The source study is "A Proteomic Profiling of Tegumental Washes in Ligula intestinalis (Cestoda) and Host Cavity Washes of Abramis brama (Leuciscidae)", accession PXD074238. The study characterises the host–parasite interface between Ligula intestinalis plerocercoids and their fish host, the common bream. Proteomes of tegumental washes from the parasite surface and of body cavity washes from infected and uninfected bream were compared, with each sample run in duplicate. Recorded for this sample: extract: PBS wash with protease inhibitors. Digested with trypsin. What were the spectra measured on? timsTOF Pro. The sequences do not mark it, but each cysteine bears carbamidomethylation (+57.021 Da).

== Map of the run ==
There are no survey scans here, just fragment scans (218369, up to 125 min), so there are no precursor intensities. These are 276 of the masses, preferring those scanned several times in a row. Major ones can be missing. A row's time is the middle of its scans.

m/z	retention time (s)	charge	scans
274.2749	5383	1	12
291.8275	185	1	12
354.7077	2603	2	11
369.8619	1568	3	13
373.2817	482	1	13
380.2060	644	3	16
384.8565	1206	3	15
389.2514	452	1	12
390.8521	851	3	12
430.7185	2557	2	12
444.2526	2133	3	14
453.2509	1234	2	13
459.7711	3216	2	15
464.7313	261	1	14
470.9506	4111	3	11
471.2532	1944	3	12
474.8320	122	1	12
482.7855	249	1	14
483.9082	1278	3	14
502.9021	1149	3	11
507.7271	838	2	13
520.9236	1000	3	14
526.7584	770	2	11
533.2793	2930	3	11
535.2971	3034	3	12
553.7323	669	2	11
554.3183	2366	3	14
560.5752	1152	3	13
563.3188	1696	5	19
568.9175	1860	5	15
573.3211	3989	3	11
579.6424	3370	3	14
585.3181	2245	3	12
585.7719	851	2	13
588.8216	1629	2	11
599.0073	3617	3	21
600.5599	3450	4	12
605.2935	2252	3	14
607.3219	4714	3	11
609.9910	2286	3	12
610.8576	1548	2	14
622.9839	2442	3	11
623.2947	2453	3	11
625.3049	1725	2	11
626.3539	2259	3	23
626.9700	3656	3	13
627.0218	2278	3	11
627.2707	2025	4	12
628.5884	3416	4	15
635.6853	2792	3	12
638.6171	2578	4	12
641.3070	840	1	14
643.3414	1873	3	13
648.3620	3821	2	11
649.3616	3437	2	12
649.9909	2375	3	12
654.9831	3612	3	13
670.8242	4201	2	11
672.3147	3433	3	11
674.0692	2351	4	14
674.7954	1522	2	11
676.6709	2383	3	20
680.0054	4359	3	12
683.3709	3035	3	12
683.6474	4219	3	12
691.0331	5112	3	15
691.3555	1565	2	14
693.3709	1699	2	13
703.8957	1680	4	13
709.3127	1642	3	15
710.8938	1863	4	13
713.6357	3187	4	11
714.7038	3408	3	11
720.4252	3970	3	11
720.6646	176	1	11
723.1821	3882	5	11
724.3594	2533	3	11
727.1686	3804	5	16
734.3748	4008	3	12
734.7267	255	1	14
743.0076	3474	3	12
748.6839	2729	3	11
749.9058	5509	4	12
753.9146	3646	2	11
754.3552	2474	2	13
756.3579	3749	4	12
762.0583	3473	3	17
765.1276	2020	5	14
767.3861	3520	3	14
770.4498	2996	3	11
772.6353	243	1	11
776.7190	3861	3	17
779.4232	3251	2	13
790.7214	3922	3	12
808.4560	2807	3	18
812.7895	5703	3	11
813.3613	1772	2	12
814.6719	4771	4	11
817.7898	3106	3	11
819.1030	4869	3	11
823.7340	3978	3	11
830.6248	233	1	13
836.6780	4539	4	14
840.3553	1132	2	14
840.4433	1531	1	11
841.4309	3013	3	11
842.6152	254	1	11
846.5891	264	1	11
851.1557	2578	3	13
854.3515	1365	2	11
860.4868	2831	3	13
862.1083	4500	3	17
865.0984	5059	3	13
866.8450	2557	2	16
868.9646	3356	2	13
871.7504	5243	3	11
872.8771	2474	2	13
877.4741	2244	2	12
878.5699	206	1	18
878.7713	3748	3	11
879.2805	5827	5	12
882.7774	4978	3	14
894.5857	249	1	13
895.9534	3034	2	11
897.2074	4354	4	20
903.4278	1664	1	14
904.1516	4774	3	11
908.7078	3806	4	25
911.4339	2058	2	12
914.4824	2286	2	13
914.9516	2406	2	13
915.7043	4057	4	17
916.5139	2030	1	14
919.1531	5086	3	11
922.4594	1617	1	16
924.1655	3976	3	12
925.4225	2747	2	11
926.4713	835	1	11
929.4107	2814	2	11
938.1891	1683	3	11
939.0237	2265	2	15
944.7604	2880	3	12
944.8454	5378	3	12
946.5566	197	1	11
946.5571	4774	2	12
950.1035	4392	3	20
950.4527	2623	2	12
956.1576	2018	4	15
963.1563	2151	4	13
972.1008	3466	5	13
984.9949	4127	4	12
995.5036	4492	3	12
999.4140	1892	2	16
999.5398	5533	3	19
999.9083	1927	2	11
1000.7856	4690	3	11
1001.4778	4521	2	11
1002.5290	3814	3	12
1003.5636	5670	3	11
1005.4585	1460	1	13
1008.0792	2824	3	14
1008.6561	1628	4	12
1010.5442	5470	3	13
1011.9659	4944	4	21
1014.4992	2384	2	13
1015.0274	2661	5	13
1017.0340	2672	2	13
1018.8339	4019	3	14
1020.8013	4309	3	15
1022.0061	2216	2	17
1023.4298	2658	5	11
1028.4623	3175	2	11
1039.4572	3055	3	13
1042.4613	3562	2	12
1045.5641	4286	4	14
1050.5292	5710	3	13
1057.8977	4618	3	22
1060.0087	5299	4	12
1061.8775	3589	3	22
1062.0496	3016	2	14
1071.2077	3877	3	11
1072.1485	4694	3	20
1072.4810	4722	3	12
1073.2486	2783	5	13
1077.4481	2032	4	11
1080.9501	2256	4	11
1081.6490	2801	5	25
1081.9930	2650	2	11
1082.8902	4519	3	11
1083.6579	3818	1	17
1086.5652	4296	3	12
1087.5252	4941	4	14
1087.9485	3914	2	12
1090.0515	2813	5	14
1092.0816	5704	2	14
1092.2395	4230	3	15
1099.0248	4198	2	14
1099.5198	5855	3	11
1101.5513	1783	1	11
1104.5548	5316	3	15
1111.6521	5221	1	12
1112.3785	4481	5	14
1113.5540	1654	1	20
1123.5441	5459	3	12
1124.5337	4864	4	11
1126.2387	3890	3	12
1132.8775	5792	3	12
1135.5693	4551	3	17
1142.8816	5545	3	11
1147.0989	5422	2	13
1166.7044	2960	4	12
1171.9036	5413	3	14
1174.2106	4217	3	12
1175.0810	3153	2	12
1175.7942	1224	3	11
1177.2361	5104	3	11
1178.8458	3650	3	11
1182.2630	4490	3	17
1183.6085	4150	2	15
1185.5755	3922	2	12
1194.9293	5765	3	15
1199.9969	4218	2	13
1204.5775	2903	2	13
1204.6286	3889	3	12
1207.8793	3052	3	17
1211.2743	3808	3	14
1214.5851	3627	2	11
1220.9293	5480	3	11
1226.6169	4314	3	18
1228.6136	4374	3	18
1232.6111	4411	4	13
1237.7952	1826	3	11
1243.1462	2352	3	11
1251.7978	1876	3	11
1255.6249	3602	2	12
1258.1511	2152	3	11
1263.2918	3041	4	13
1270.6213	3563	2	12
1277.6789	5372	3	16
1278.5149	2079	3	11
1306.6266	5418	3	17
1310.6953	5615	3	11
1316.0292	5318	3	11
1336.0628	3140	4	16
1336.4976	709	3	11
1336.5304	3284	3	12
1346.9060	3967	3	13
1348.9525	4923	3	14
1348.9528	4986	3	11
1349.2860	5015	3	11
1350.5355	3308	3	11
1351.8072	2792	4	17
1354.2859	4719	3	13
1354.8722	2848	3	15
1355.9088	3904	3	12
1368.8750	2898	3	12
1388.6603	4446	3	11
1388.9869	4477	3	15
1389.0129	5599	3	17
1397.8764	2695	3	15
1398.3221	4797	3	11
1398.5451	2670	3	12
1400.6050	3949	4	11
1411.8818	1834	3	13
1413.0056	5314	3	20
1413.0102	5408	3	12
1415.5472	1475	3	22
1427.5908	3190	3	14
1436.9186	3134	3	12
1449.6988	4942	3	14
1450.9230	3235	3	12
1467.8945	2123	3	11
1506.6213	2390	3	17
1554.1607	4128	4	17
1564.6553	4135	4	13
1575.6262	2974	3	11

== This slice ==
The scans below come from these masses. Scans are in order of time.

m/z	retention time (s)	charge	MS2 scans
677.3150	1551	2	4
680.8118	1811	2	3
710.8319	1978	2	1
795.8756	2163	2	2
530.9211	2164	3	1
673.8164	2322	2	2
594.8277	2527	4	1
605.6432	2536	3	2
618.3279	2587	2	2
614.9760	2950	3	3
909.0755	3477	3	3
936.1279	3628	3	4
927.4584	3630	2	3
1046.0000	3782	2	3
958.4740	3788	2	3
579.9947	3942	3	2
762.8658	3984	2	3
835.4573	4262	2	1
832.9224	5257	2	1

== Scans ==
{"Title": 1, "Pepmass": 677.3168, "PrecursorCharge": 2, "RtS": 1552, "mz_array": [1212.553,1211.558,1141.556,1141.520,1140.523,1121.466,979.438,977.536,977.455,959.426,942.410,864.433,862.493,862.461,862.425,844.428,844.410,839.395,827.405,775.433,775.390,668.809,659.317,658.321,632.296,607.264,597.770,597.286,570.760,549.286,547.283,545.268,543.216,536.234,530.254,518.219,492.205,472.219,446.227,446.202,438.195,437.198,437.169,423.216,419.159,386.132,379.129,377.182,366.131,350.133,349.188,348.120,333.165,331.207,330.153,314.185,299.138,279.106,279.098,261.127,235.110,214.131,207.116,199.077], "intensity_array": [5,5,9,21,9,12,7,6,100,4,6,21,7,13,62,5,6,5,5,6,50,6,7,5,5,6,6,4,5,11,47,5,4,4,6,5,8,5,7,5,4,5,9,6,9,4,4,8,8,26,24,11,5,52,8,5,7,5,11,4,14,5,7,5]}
Matched peaks: no ion series assigned
Candidates, best first: none found

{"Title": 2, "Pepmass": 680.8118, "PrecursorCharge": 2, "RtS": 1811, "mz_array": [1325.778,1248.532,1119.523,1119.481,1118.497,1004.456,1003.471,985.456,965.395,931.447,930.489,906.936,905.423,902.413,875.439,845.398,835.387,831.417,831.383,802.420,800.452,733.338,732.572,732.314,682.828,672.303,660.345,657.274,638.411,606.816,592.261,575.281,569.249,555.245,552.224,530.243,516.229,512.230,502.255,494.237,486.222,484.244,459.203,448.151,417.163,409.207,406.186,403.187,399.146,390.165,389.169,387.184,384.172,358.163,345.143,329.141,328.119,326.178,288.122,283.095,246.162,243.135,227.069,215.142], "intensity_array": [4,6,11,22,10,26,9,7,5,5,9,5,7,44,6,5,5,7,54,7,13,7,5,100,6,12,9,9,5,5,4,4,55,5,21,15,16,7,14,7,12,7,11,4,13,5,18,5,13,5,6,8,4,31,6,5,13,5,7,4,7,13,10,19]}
Matched peaks: 215.142 is a2 | 243.135 is b2 | 288.122 is internal DTA | 358.163 is b3 | 406.186 is y3 | 417.163 is internal EDTA | 459.203 is b4 | 512.230 is b5-H2O | 530.243 is b5 | 552.224 is y4-NH3 | 569.249 is y4 | 672.303 is precursor-NH3++ | 732.314 is y5 | 831.383 is y6 | 902.413 is y7 | 985.456 is y8-H2O | 1003.471 is y8 | 1118.497 is y9
Candidates, best first:
  IEDTAVYYCAR: confident, 99%

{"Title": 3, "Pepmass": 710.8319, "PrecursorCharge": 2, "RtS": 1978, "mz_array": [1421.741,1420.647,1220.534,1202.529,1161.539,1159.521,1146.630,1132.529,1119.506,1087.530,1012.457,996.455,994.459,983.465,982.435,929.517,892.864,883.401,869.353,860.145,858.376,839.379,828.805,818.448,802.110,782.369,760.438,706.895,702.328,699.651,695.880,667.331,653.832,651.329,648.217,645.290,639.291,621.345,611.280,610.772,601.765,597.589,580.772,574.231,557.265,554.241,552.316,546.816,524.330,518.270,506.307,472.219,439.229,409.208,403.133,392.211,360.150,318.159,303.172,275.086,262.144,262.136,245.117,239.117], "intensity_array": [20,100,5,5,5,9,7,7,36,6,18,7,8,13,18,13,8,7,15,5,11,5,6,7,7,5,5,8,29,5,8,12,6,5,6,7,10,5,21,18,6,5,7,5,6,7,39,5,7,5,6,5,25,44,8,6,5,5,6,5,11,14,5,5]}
Matched peaks: 245.117 is y2-NH3 | 262.136 is y2 | 409.208 is y3 | 439.229 is b4 | 552.316 is b5 | 601.765 is y10-H2O++ | 610.772 is y10++ | 639.291 is y5 | 667.331 is b6 | 702.328 is precursor-NH3++ | 782.369 is b7 | 869.353 is y7 | 883.401 is b8 | 982.435 is y8 | 994.459 is b9-H2O | 1012.457 is b9 | 1119.506 is y9 | 1159.521 is b10 | 1202.529 is y10-H2O | 1220.534 is y10 | 1420.647 is precursor
Candidates, best first:
  SLTHLDDTEFKD: confident, 99%

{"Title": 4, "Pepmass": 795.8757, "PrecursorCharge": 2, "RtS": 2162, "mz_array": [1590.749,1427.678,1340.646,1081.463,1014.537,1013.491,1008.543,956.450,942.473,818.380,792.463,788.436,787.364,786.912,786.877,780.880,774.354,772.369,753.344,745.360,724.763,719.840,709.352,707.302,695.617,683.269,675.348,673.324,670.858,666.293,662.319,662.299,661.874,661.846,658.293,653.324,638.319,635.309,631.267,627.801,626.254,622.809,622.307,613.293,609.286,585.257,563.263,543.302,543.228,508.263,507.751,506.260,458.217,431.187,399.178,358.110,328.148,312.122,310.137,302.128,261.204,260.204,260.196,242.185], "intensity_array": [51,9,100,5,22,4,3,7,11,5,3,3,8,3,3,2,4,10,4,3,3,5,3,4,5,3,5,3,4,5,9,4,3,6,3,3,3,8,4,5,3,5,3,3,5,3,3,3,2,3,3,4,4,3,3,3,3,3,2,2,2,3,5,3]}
Matched peaks: 242.185 is y2-H2O | 260.196 is y2 | 431.187 is b4-H2O | 506.260 is y4 | 563.263 is y10-NH3++ | 613.293 is y11-H2O++ | 622.307 is y11++ | 631.267 is b6-H2O | 635.309 is y5 | 666.293 is b12++ | 772.369 is y6 | 786.877 is precursor-H2O++ | 787.364 is precursor-NH3++ | 942.473 is y8 | 956.450 is b9 | 1013.491 is y9 | 1427.678 is y13 | 1590.749 is precursor
Candidates, best first:
  YAP(+15.99)TEAGLHEMDIK: tentative, 40%

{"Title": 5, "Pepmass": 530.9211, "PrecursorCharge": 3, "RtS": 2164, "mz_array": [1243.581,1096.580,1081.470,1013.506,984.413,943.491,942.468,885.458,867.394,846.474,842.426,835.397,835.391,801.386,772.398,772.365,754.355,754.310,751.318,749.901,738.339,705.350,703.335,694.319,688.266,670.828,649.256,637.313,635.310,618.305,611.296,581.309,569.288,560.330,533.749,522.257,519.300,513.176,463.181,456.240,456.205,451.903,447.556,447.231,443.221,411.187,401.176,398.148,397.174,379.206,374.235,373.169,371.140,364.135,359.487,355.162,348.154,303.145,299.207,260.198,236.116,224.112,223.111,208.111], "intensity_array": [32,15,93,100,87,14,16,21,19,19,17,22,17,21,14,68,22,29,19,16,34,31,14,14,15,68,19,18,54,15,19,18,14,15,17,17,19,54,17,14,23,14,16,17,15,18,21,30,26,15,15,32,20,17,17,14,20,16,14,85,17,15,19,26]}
Matched peaks: no ion series assigned
Candidates, best first: no peptide assigned

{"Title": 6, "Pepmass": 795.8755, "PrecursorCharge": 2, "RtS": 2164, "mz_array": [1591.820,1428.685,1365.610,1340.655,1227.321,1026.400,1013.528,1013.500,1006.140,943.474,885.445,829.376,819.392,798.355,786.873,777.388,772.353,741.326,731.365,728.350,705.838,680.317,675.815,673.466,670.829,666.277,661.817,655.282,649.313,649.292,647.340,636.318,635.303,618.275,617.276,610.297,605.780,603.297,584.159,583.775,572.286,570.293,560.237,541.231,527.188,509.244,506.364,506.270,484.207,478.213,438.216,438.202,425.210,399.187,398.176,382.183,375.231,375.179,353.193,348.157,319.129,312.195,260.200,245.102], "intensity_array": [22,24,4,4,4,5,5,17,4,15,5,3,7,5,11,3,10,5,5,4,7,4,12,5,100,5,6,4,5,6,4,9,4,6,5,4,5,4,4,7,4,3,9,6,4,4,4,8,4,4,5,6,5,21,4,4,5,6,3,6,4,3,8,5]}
Matched peaks: no ion series assigned
Candidates, best first: not identified

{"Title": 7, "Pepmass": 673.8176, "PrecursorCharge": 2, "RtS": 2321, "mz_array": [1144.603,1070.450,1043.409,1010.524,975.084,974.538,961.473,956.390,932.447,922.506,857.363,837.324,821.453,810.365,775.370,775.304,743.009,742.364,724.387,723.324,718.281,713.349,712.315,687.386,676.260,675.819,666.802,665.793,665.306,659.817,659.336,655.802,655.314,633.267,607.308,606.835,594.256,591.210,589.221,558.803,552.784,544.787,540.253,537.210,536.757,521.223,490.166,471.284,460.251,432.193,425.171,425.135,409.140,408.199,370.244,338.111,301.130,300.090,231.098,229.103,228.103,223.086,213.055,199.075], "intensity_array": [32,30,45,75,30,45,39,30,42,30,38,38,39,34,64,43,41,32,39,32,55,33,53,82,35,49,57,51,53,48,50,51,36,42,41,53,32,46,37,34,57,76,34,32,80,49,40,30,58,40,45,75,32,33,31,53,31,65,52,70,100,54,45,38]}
Matched peaks: 223.086 is b2 | 338.111 is b3 | 425.135 is b4 | 607.308 is y5 | 665.306 is precursor-NH3++ | 821.453 is y7 | 837.324 is b8-H2O | 922.506 is y8 | 956.390 is b9
Candidates, best first:
  (+27.99)-HGDSTTLDTMLK: doubtful, 30%

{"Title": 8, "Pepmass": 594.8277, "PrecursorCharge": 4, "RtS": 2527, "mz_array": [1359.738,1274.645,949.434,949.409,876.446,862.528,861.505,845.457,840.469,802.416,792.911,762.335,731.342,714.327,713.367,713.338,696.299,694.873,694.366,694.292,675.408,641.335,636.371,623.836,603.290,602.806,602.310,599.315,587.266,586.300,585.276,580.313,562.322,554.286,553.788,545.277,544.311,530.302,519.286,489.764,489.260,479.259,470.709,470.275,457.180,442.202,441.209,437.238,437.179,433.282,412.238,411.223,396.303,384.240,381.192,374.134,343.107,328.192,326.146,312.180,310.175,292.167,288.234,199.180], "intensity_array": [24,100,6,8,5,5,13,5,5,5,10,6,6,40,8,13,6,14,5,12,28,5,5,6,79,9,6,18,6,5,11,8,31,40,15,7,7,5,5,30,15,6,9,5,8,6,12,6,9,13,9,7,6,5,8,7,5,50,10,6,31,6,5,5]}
Matched peaks: 411.223 is internal EPAI | 433.282 is y4 | 470.275 is b4 | 489.260 is b9++ | 544.311 is y5-H2O | 545.277 is b10-NH3++ | 553.788 is b10++ | 562.322 is y5 | 599.315 is b5 | 602.310 is b11++ | 675.408 is y6 | 694.366 is b13++ | 792.911 is b15-H2O++ | 840.469 is b8 | 861.505 is y8 | 1274.645 is b12
Candidates, best first:
  RLEAELGAHEPAIQSVLETGKK: confident, 99%

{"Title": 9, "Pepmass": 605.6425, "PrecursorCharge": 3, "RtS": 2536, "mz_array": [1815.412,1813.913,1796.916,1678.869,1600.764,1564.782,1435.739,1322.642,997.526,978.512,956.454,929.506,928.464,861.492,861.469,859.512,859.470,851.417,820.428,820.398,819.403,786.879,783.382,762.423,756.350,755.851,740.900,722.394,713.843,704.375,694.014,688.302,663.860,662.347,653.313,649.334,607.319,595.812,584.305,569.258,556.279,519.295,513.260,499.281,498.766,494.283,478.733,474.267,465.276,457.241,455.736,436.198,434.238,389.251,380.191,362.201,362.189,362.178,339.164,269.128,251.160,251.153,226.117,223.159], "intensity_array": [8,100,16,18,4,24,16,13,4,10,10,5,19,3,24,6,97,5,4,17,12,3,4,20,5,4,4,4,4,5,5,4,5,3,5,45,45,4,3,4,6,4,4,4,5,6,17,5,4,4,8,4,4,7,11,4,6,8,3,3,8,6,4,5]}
Matched peaks: 223.159 is a2 | 251.153 is b2 | 362.178 is b3-H2O | 380.191 is b3 | 389.251 is y3 | 478.733 is b8++ | 498.766 is y8++ | 556.279 is y9++ | 595.812 is y10-H2O++ | 607.319 is b5 | 649.334 is y5 | 653.313 is y11-NH3++ | 704.375 is b6 | 713.843 is b12++ | 755.851 is b13-NH3++ | 756.350 is b13-NH3++ isotope | 762.423 is y6 | 819.403 is b7 | 859.470 is y7 | 928.464 is a8 | 956.454 is b8 | 978.512 is y8-H2O | 1322.642 is y11 | 1435.739 is y12 | 1564.782 is y13
Candidates, best first:
  HLEINPDHPIMETLR: confident, 99%

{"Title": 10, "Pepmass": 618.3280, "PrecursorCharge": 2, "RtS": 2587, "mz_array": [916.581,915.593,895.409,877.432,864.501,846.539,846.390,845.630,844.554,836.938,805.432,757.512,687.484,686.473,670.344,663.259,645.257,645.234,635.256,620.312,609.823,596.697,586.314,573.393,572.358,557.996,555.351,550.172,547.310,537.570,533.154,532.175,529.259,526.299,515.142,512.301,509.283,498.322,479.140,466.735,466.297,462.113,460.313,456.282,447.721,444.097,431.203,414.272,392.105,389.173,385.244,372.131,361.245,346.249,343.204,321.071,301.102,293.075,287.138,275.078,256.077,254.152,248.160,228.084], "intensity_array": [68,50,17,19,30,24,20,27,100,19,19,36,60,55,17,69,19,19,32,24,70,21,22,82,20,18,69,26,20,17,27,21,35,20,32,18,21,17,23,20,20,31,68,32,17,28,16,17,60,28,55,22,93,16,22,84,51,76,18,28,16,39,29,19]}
Matched peaks: 248.160 is y2 | 293.075 is a2 | 321.071 is b2 | 361.245 is y3 | 392.105 is b3 | 414.272 is y8-NH3++ | 479.140 is b4 | 609.823 is precursor-NH3++ | 757.512 is y7 | 844.554 is y8 | 915.593 is y9
Candidates, best first:
  CCASGIIILTK: confident, 99%

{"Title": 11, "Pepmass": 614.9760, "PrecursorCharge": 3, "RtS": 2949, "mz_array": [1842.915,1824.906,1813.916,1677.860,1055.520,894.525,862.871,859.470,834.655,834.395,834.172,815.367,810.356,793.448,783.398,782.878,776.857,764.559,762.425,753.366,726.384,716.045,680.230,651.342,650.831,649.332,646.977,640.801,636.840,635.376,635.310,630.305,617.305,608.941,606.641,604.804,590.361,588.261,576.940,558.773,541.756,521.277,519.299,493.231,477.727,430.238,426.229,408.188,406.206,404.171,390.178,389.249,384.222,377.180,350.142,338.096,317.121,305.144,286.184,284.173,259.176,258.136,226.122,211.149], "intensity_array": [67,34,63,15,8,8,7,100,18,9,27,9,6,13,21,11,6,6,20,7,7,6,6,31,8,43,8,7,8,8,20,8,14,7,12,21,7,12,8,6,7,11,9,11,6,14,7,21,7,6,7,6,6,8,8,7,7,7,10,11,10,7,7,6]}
Relative to scan 9, the neutral mass is about 28.00 Da heavier. Recurring here: scan 9's y3, y5, y6 and y7. Shifted by that mass: that scan's b3 to 408.188, b5 to 635.310.
Matched peaks: 389.249 is y3 | 390.178 is b3-H2O | 408.188 is b3 | 430.238 is y7++ | 521.277 is b4 | 604.804 is y10++ | 617.305 is b5-H2O | 635.310 is b5 | 649.332 is y5 | 762.425 is y6 | 782.878 is y13++ | 859.470 is y7 | 1677.860 is y14 | 1842.915 is precursor
Candidates, best first:
  (+27.99)-HLEINPDHPIMETLR: fairly confident, 85%

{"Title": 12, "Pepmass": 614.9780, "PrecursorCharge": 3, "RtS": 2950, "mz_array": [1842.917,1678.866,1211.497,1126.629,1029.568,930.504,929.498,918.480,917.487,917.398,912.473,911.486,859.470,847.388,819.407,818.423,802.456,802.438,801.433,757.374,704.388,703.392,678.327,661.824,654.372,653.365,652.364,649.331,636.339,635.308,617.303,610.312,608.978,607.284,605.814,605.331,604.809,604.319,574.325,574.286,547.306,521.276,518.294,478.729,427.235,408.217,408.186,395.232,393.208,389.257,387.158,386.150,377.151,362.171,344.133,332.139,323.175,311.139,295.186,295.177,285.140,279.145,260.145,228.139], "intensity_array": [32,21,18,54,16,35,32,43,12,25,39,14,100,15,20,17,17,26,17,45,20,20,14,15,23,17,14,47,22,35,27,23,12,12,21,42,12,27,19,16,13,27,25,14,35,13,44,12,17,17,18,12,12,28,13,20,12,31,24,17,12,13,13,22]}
The same precursor as scan 11 and at about the same time. Shared peaks include that scan's b3, b4, b5, y3, y5, y7 and y10++.
Matched peaks: 279.145 is b2 | 389.257 is y3 | 408.186 is b3 | 518.294 is y4 | 521.276 is b4 | 604.809 is y10++ | 608.978 is precursor-H2O+++ | 617.303 is b5-H2O | 635.308 is b5 | 649.331 is y5 | 661.824 is y11++ | 847.388 is b7 | 859.470 is y7 | 1842.917 is precursor
Candidates, best first:
  (+27.99)-HLEINPDHPIMETLR: leaning, 80%

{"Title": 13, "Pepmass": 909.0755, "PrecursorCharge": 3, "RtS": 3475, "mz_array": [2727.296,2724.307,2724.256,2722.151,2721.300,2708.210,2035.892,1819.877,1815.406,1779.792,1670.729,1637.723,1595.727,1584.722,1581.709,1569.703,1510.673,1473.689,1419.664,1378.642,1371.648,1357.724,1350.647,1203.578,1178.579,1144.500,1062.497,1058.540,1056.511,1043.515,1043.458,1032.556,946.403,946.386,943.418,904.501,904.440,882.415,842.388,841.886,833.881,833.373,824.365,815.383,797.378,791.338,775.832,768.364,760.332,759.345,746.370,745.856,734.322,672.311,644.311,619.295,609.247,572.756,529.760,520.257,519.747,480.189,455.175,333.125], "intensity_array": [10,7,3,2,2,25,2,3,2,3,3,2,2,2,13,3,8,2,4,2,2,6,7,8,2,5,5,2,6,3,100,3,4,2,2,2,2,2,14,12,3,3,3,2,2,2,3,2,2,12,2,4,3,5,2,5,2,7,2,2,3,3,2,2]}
Matched peaks: 333.125 is internal CAT | 455.175 is internal FFC | 480.189 is internal FCAT | 519.747 is b10-H2O++ | 572.756 is y10++ | 619.295 is y5 | 644.311 is a6 | 672.311 is b6 | 734.322 is y6 | 759.345 is b7 | 833.373 is b15-NH3++ | 833.881 is b15-NH3++ isotope | 841.886 is b15++ | 842.388 is b15++ isotope | 943.418 is b9 | 946.403 is y8 | 1043.458 is y9 | 1056.511 is b10 | 1144.500 is y10 | 1203.578 is b11 | 1350.647 is b12 | 1510.673 is b13 | 1581.709 is b14 | 1779.792 is b16 | 2035.892 is y18-H2O
Candidates, best first:
  SGHYNLSPSIFFCATPPDDGNLCR: confident, 99%

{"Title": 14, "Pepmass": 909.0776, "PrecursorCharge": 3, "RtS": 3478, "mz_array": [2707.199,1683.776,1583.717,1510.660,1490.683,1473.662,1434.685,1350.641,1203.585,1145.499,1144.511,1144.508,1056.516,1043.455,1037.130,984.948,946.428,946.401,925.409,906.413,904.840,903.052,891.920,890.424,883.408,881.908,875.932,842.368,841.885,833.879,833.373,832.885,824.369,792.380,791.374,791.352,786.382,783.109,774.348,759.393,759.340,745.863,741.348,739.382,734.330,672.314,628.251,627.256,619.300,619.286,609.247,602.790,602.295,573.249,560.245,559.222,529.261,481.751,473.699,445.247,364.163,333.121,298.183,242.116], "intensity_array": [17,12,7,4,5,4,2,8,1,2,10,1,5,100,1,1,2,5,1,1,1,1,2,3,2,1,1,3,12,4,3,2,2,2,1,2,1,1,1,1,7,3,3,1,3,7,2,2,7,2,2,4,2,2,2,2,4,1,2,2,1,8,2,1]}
Same precursor as scan 13 and at about the same time. Recurring here: that scan's b12, b13, b15++, y5, y6, y8, y9 and y10.
Matched peaks: 333.121 is internal CAT | 445.247 is internal PSIF | 473.699 is y8++ | 559.222 is b5 | 602.295 is b11++ | 619.300 is y5 | 672.314 is b6 | 734.330 is y6 | 759.340 is b7 | 791.352 is b14++ | 832.885 is b15-H2O++ | 833.373 is b15-NH3++ | 833.879 is b15-NH3++ isotope | 841.885 is b15++ | 881.908 is b16-NH3++ | 890.424 is b16++ | 925.409 is b9-H2O | 946.401 is y8 | 1043.455 is y9 | 1056.516 is b10 | 1144.508 is y10 | 1203.585 is b11 | 1350.641 is b12 | 1510.660 is b13
Candidates, best first:
  SGHYNLSPSIFFCATPPDDGNLCR: confident, 99%

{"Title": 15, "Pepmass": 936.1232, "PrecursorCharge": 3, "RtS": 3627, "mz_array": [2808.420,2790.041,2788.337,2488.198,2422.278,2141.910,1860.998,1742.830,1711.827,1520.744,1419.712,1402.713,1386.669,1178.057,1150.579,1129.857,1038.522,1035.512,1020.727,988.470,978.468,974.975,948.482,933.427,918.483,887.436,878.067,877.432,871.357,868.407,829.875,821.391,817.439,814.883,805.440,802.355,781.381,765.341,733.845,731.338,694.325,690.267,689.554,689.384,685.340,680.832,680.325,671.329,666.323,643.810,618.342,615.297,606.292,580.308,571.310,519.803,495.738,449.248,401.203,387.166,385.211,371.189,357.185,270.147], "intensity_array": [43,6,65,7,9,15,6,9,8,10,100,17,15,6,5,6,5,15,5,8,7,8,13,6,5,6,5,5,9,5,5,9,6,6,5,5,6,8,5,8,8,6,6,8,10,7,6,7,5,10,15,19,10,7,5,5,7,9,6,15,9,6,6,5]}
Matched peaks: no ion series assigned
Candidates, best first: no confident match

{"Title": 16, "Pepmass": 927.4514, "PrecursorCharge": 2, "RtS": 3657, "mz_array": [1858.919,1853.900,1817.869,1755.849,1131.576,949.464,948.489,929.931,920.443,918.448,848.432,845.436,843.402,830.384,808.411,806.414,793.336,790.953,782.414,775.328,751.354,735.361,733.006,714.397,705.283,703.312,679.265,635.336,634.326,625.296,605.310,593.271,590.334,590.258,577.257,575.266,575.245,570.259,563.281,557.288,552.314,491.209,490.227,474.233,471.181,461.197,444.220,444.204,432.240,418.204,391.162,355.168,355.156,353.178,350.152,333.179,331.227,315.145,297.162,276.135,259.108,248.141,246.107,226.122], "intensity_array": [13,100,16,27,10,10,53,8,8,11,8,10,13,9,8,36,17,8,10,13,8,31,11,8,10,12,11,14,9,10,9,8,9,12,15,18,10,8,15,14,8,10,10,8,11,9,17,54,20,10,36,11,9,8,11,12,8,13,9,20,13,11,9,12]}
Matched peaks: 248.141 is a2 | 259.108 is b2-NH3 | 276.135 is b2 | 333.179 is y3 | 391.162 is b3 | 432.240 is y4 | 563.281 is y5 | 575.245 is b5-H2O | 634.326 is y6 | 705.283 is b6-NH3 | 735.361 is y7 | 775.328 is b7-H2O | 793.336 is b7 | 806.414 is y8 | 918.448 is precursor-H2O++ | 948.489 is y10 | 1853.900 is precursor
Candidates, best first:
  FQDTTEALAAATAMVEGK: confident, 99%

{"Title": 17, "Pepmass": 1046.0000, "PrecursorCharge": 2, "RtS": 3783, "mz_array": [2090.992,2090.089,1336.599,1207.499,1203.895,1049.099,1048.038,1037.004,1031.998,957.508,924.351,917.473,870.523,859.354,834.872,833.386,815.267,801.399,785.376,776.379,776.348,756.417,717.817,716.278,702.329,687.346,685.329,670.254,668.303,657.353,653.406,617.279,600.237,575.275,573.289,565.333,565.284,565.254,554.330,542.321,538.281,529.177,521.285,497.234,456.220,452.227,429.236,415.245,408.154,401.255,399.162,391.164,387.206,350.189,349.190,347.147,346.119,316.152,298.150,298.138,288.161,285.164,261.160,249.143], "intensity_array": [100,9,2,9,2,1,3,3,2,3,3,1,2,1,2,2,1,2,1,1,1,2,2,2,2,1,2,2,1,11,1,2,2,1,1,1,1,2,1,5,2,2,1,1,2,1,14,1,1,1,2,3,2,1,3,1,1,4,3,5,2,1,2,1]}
Matched peaks: 288.161 is a3 | 298.138 is b3-H2O | 316.152 is b3 | 349.190 is y3 | 429.236 is b4 | 542.321 is b5 | 657.353 is b6 | 668.303 is y11++ | 756.417 is b7 | 1037.004 is precursor-H2O++ | 1207.499 is y10 | 2090.992 is precursor
Candidates, best first:
  (+27.99)-SSILLDVKPWDDETDMAK: fairly confident, 85%

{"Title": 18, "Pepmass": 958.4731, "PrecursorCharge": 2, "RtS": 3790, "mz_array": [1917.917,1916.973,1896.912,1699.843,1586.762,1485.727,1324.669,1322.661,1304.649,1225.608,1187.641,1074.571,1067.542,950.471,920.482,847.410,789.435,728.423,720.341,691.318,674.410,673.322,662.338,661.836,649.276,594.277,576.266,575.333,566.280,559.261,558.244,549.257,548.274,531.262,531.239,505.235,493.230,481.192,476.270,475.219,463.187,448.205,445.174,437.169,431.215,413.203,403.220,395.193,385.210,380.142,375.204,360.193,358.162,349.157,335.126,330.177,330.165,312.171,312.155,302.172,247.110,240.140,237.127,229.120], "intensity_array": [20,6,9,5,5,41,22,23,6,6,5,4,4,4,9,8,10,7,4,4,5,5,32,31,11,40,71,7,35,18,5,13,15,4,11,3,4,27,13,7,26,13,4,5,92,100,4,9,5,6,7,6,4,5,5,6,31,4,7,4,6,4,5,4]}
Matched peaks: 302.172 is a3 | 312.155 is b3-H2O | 330.165 is b3 | 403.220 is a4 | 413.203 is b4-H2O | 431.215 is b4 | 476.270 is y4 | 493.230 is internal DITY | 566.280 is a5 | 575.333 is y5 | 576.266 is b5-H2O | 594.277 is b5 | 661.836 is y12++ | 662.338 is y12++ isotope | 673.322 is b6-H2O | 674.410 is y6 | 691.318 is b6 | 789.435 is y7 | 920.482 is y8 | 1067.542 is y9 | 1225.608 is y11 | 1304.649 is y12-H2O | 1322.661 is y12 | 1485.727 is y13 | 1586.762 is y14 | 1699.843 is y15
Candidates, best first:
  TDITYPTGFMDVVSIEK: confident, 99%

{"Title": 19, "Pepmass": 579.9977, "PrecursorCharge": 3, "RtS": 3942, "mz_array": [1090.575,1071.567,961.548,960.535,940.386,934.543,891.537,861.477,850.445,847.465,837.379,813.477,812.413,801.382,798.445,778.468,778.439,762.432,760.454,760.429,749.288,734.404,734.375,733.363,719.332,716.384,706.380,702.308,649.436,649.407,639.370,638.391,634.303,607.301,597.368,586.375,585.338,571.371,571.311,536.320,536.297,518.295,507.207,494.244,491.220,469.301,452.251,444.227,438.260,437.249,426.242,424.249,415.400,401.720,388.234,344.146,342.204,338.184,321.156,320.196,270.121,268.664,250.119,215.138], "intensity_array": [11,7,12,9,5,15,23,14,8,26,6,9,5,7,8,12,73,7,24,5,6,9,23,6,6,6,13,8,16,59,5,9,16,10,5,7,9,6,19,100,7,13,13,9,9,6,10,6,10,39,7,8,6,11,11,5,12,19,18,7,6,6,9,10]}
Matched peaks: 268.664 is y4++ | 321.156 is y2-NH3 | 338.184 is y2 | 342.204 is internal EIV | 344.146 is internal VDE | 437.249 is y3 | 469.301 is internal LLEI | 507.207 is internal VDEY | 536.297 is b9-H2O++ | 536.320 is y4 | 571.311 is b5 | 649.407 is y5 | 706.380 is y11++ | 734.375 is b6 | 760.429 is y6-H2O | 778.439 is y6 | 847.465 is b7 | 891.537 is y7 | 960.535 is b8 | 1071.567 is b9-H2O
Candidates, best first:
  VKVDEYLLEIVVYR: confident, 99%

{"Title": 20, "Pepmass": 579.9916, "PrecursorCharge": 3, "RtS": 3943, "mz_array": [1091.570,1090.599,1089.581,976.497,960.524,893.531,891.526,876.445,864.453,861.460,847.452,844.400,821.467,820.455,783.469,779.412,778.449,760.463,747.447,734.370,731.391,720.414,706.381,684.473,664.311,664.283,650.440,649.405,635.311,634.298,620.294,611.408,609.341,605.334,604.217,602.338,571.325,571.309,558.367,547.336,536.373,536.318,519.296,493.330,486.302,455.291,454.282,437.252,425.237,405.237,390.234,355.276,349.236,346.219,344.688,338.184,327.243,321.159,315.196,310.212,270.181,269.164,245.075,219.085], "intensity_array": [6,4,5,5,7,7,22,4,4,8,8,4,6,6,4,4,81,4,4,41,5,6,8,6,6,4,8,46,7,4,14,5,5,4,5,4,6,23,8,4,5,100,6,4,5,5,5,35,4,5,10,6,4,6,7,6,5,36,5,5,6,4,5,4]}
Same precursor as scan 19 and at about the same time. Shared peaks include that scan's b8, y2, y3, y4, y5, y6, y7 and y11++.
Matched peaks: 245.075 is internal DE | 310.212 is b3-NH3 | 321.159 is y2-NH3 | 327.243 is b3 | 338.184 is y2 | 425.237 is b4-NH3 | 437.252 is y3 | 519.296 is y4-NH3 | 536.318 is y4 | 571.309 is b5 | 649.405 is y5 | 706.381 is y11++ | 734.370 is b6 | 778.449 is y6 | 847.452 is b7 | 891.526 is y7 | 960.524 is b8 | 1089.581 is b9
Candidates, best first:
  VKVDEYLLEIVVYR: confident, 99%

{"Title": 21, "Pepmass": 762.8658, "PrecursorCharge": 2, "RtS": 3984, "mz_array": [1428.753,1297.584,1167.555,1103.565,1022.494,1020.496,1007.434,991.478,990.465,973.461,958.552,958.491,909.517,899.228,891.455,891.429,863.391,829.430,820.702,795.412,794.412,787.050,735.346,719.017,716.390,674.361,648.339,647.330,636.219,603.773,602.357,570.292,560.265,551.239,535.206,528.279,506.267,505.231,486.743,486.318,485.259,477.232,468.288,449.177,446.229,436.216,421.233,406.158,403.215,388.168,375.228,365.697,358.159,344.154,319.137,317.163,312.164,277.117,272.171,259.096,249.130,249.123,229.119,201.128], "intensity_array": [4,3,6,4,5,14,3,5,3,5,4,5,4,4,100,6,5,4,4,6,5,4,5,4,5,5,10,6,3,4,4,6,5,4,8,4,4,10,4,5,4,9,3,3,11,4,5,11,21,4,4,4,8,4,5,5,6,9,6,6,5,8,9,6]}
Matched peaks: 229.119 is b2 | 249.123 is internal EF-CO | 272.171 is y2 | 277.117 is internal EF | 358.159 is b3 | 403.215 is y3 | 406.158 is internal EEF | 446.229 is y7++ | 477.232 is a4 | 505.231 is b4 | 647.330 is y5 | 794.412 is y6 | 891.455 is y7 | 1020.496 is y8 | 1167.555 is y9
Candidates, best first:
  VEEFEPFMLMPR: confident, 99%

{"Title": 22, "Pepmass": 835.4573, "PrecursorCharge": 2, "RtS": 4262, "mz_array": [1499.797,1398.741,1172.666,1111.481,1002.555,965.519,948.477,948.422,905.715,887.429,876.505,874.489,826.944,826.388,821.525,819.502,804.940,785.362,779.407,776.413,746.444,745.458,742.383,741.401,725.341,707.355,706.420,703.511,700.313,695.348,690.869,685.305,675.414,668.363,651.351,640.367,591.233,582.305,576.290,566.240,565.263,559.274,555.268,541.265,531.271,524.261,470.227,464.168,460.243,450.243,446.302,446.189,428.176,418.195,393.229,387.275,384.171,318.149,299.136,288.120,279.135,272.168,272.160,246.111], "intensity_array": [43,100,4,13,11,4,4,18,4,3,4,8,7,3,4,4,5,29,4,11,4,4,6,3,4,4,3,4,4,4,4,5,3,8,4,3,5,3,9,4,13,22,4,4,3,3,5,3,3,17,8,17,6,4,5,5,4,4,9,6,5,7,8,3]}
Matched peaks: no ion series assigned
Candidates, best first: none found

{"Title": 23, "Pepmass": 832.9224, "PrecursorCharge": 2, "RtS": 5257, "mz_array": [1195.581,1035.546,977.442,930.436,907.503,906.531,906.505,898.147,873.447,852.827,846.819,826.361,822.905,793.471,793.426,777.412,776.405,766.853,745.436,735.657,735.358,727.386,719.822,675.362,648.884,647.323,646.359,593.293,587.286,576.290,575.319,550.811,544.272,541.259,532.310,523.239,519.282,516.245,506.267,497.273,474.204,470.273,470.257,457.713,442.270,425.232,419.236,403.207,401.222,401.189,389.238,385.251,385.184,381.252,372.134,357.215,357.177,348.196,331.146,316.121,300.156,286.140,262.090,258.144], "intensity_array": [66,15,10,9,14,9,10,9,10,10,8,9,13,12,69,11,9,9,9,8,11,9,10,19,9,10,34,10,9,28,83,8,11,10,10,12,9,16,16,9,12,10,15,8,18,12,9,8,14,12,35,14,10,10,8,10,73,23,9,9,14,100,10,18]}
Matched peaks: 258.144 is a3 | 286.140 is b3 | 357.177 is b4 | 389.238 is y3 | 470.257 is b5 | 474.204 is internal ALCE | 516.245 is internal LCEL | 575.319 is y4 | 646.359 is y5 | 776.405 is y6-NH3 | 793.426 is y6 | 906.505 is y7 | 1035.546 is y8 | 1195.581 is y9
Candidates, best first:
  DAVALCELFAWLEK: confident, 99%

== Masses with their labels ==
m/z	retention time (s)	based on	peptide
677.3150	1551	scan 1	unlabelled
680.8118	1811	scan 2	IEDTAVYYCAR
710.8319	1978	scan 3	SLTHLDDTEFKD
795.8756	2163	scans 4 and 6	YAP(+15.99)TEAGLHEMDIK (only a guess)
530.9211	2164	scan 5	unlabelled
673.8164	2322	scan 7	(+27.99)-HGDSTTLDTMLK (only a guess)
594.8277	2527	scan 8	RLEAELGAHEPAIQSVLETGKK
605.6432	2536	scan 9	HLEINPDHPIMETLR
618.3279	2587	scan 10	CCASGIIILTK
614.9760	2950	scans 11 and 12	(+27.99)-HLEINPDHPIMETLR
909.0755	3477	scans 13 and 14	SGHYNLSPSIFFCATPPDDGNLCR
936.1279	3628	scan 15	unlabelled
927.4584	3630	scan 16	FQDTTEALAAATAMVEGK
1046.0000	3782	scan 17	(+27.99)-SSILLDVKPWDDETDMAK
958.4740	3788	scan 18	TDITYPTGFMDVVSIEK
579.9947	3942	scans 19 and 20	VKVDEYLLEIVVYR
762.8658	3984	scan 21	VEEFEPFMLMPR
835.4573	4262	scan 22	unlabelled
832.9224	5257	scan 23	DAVALCELFAWLEK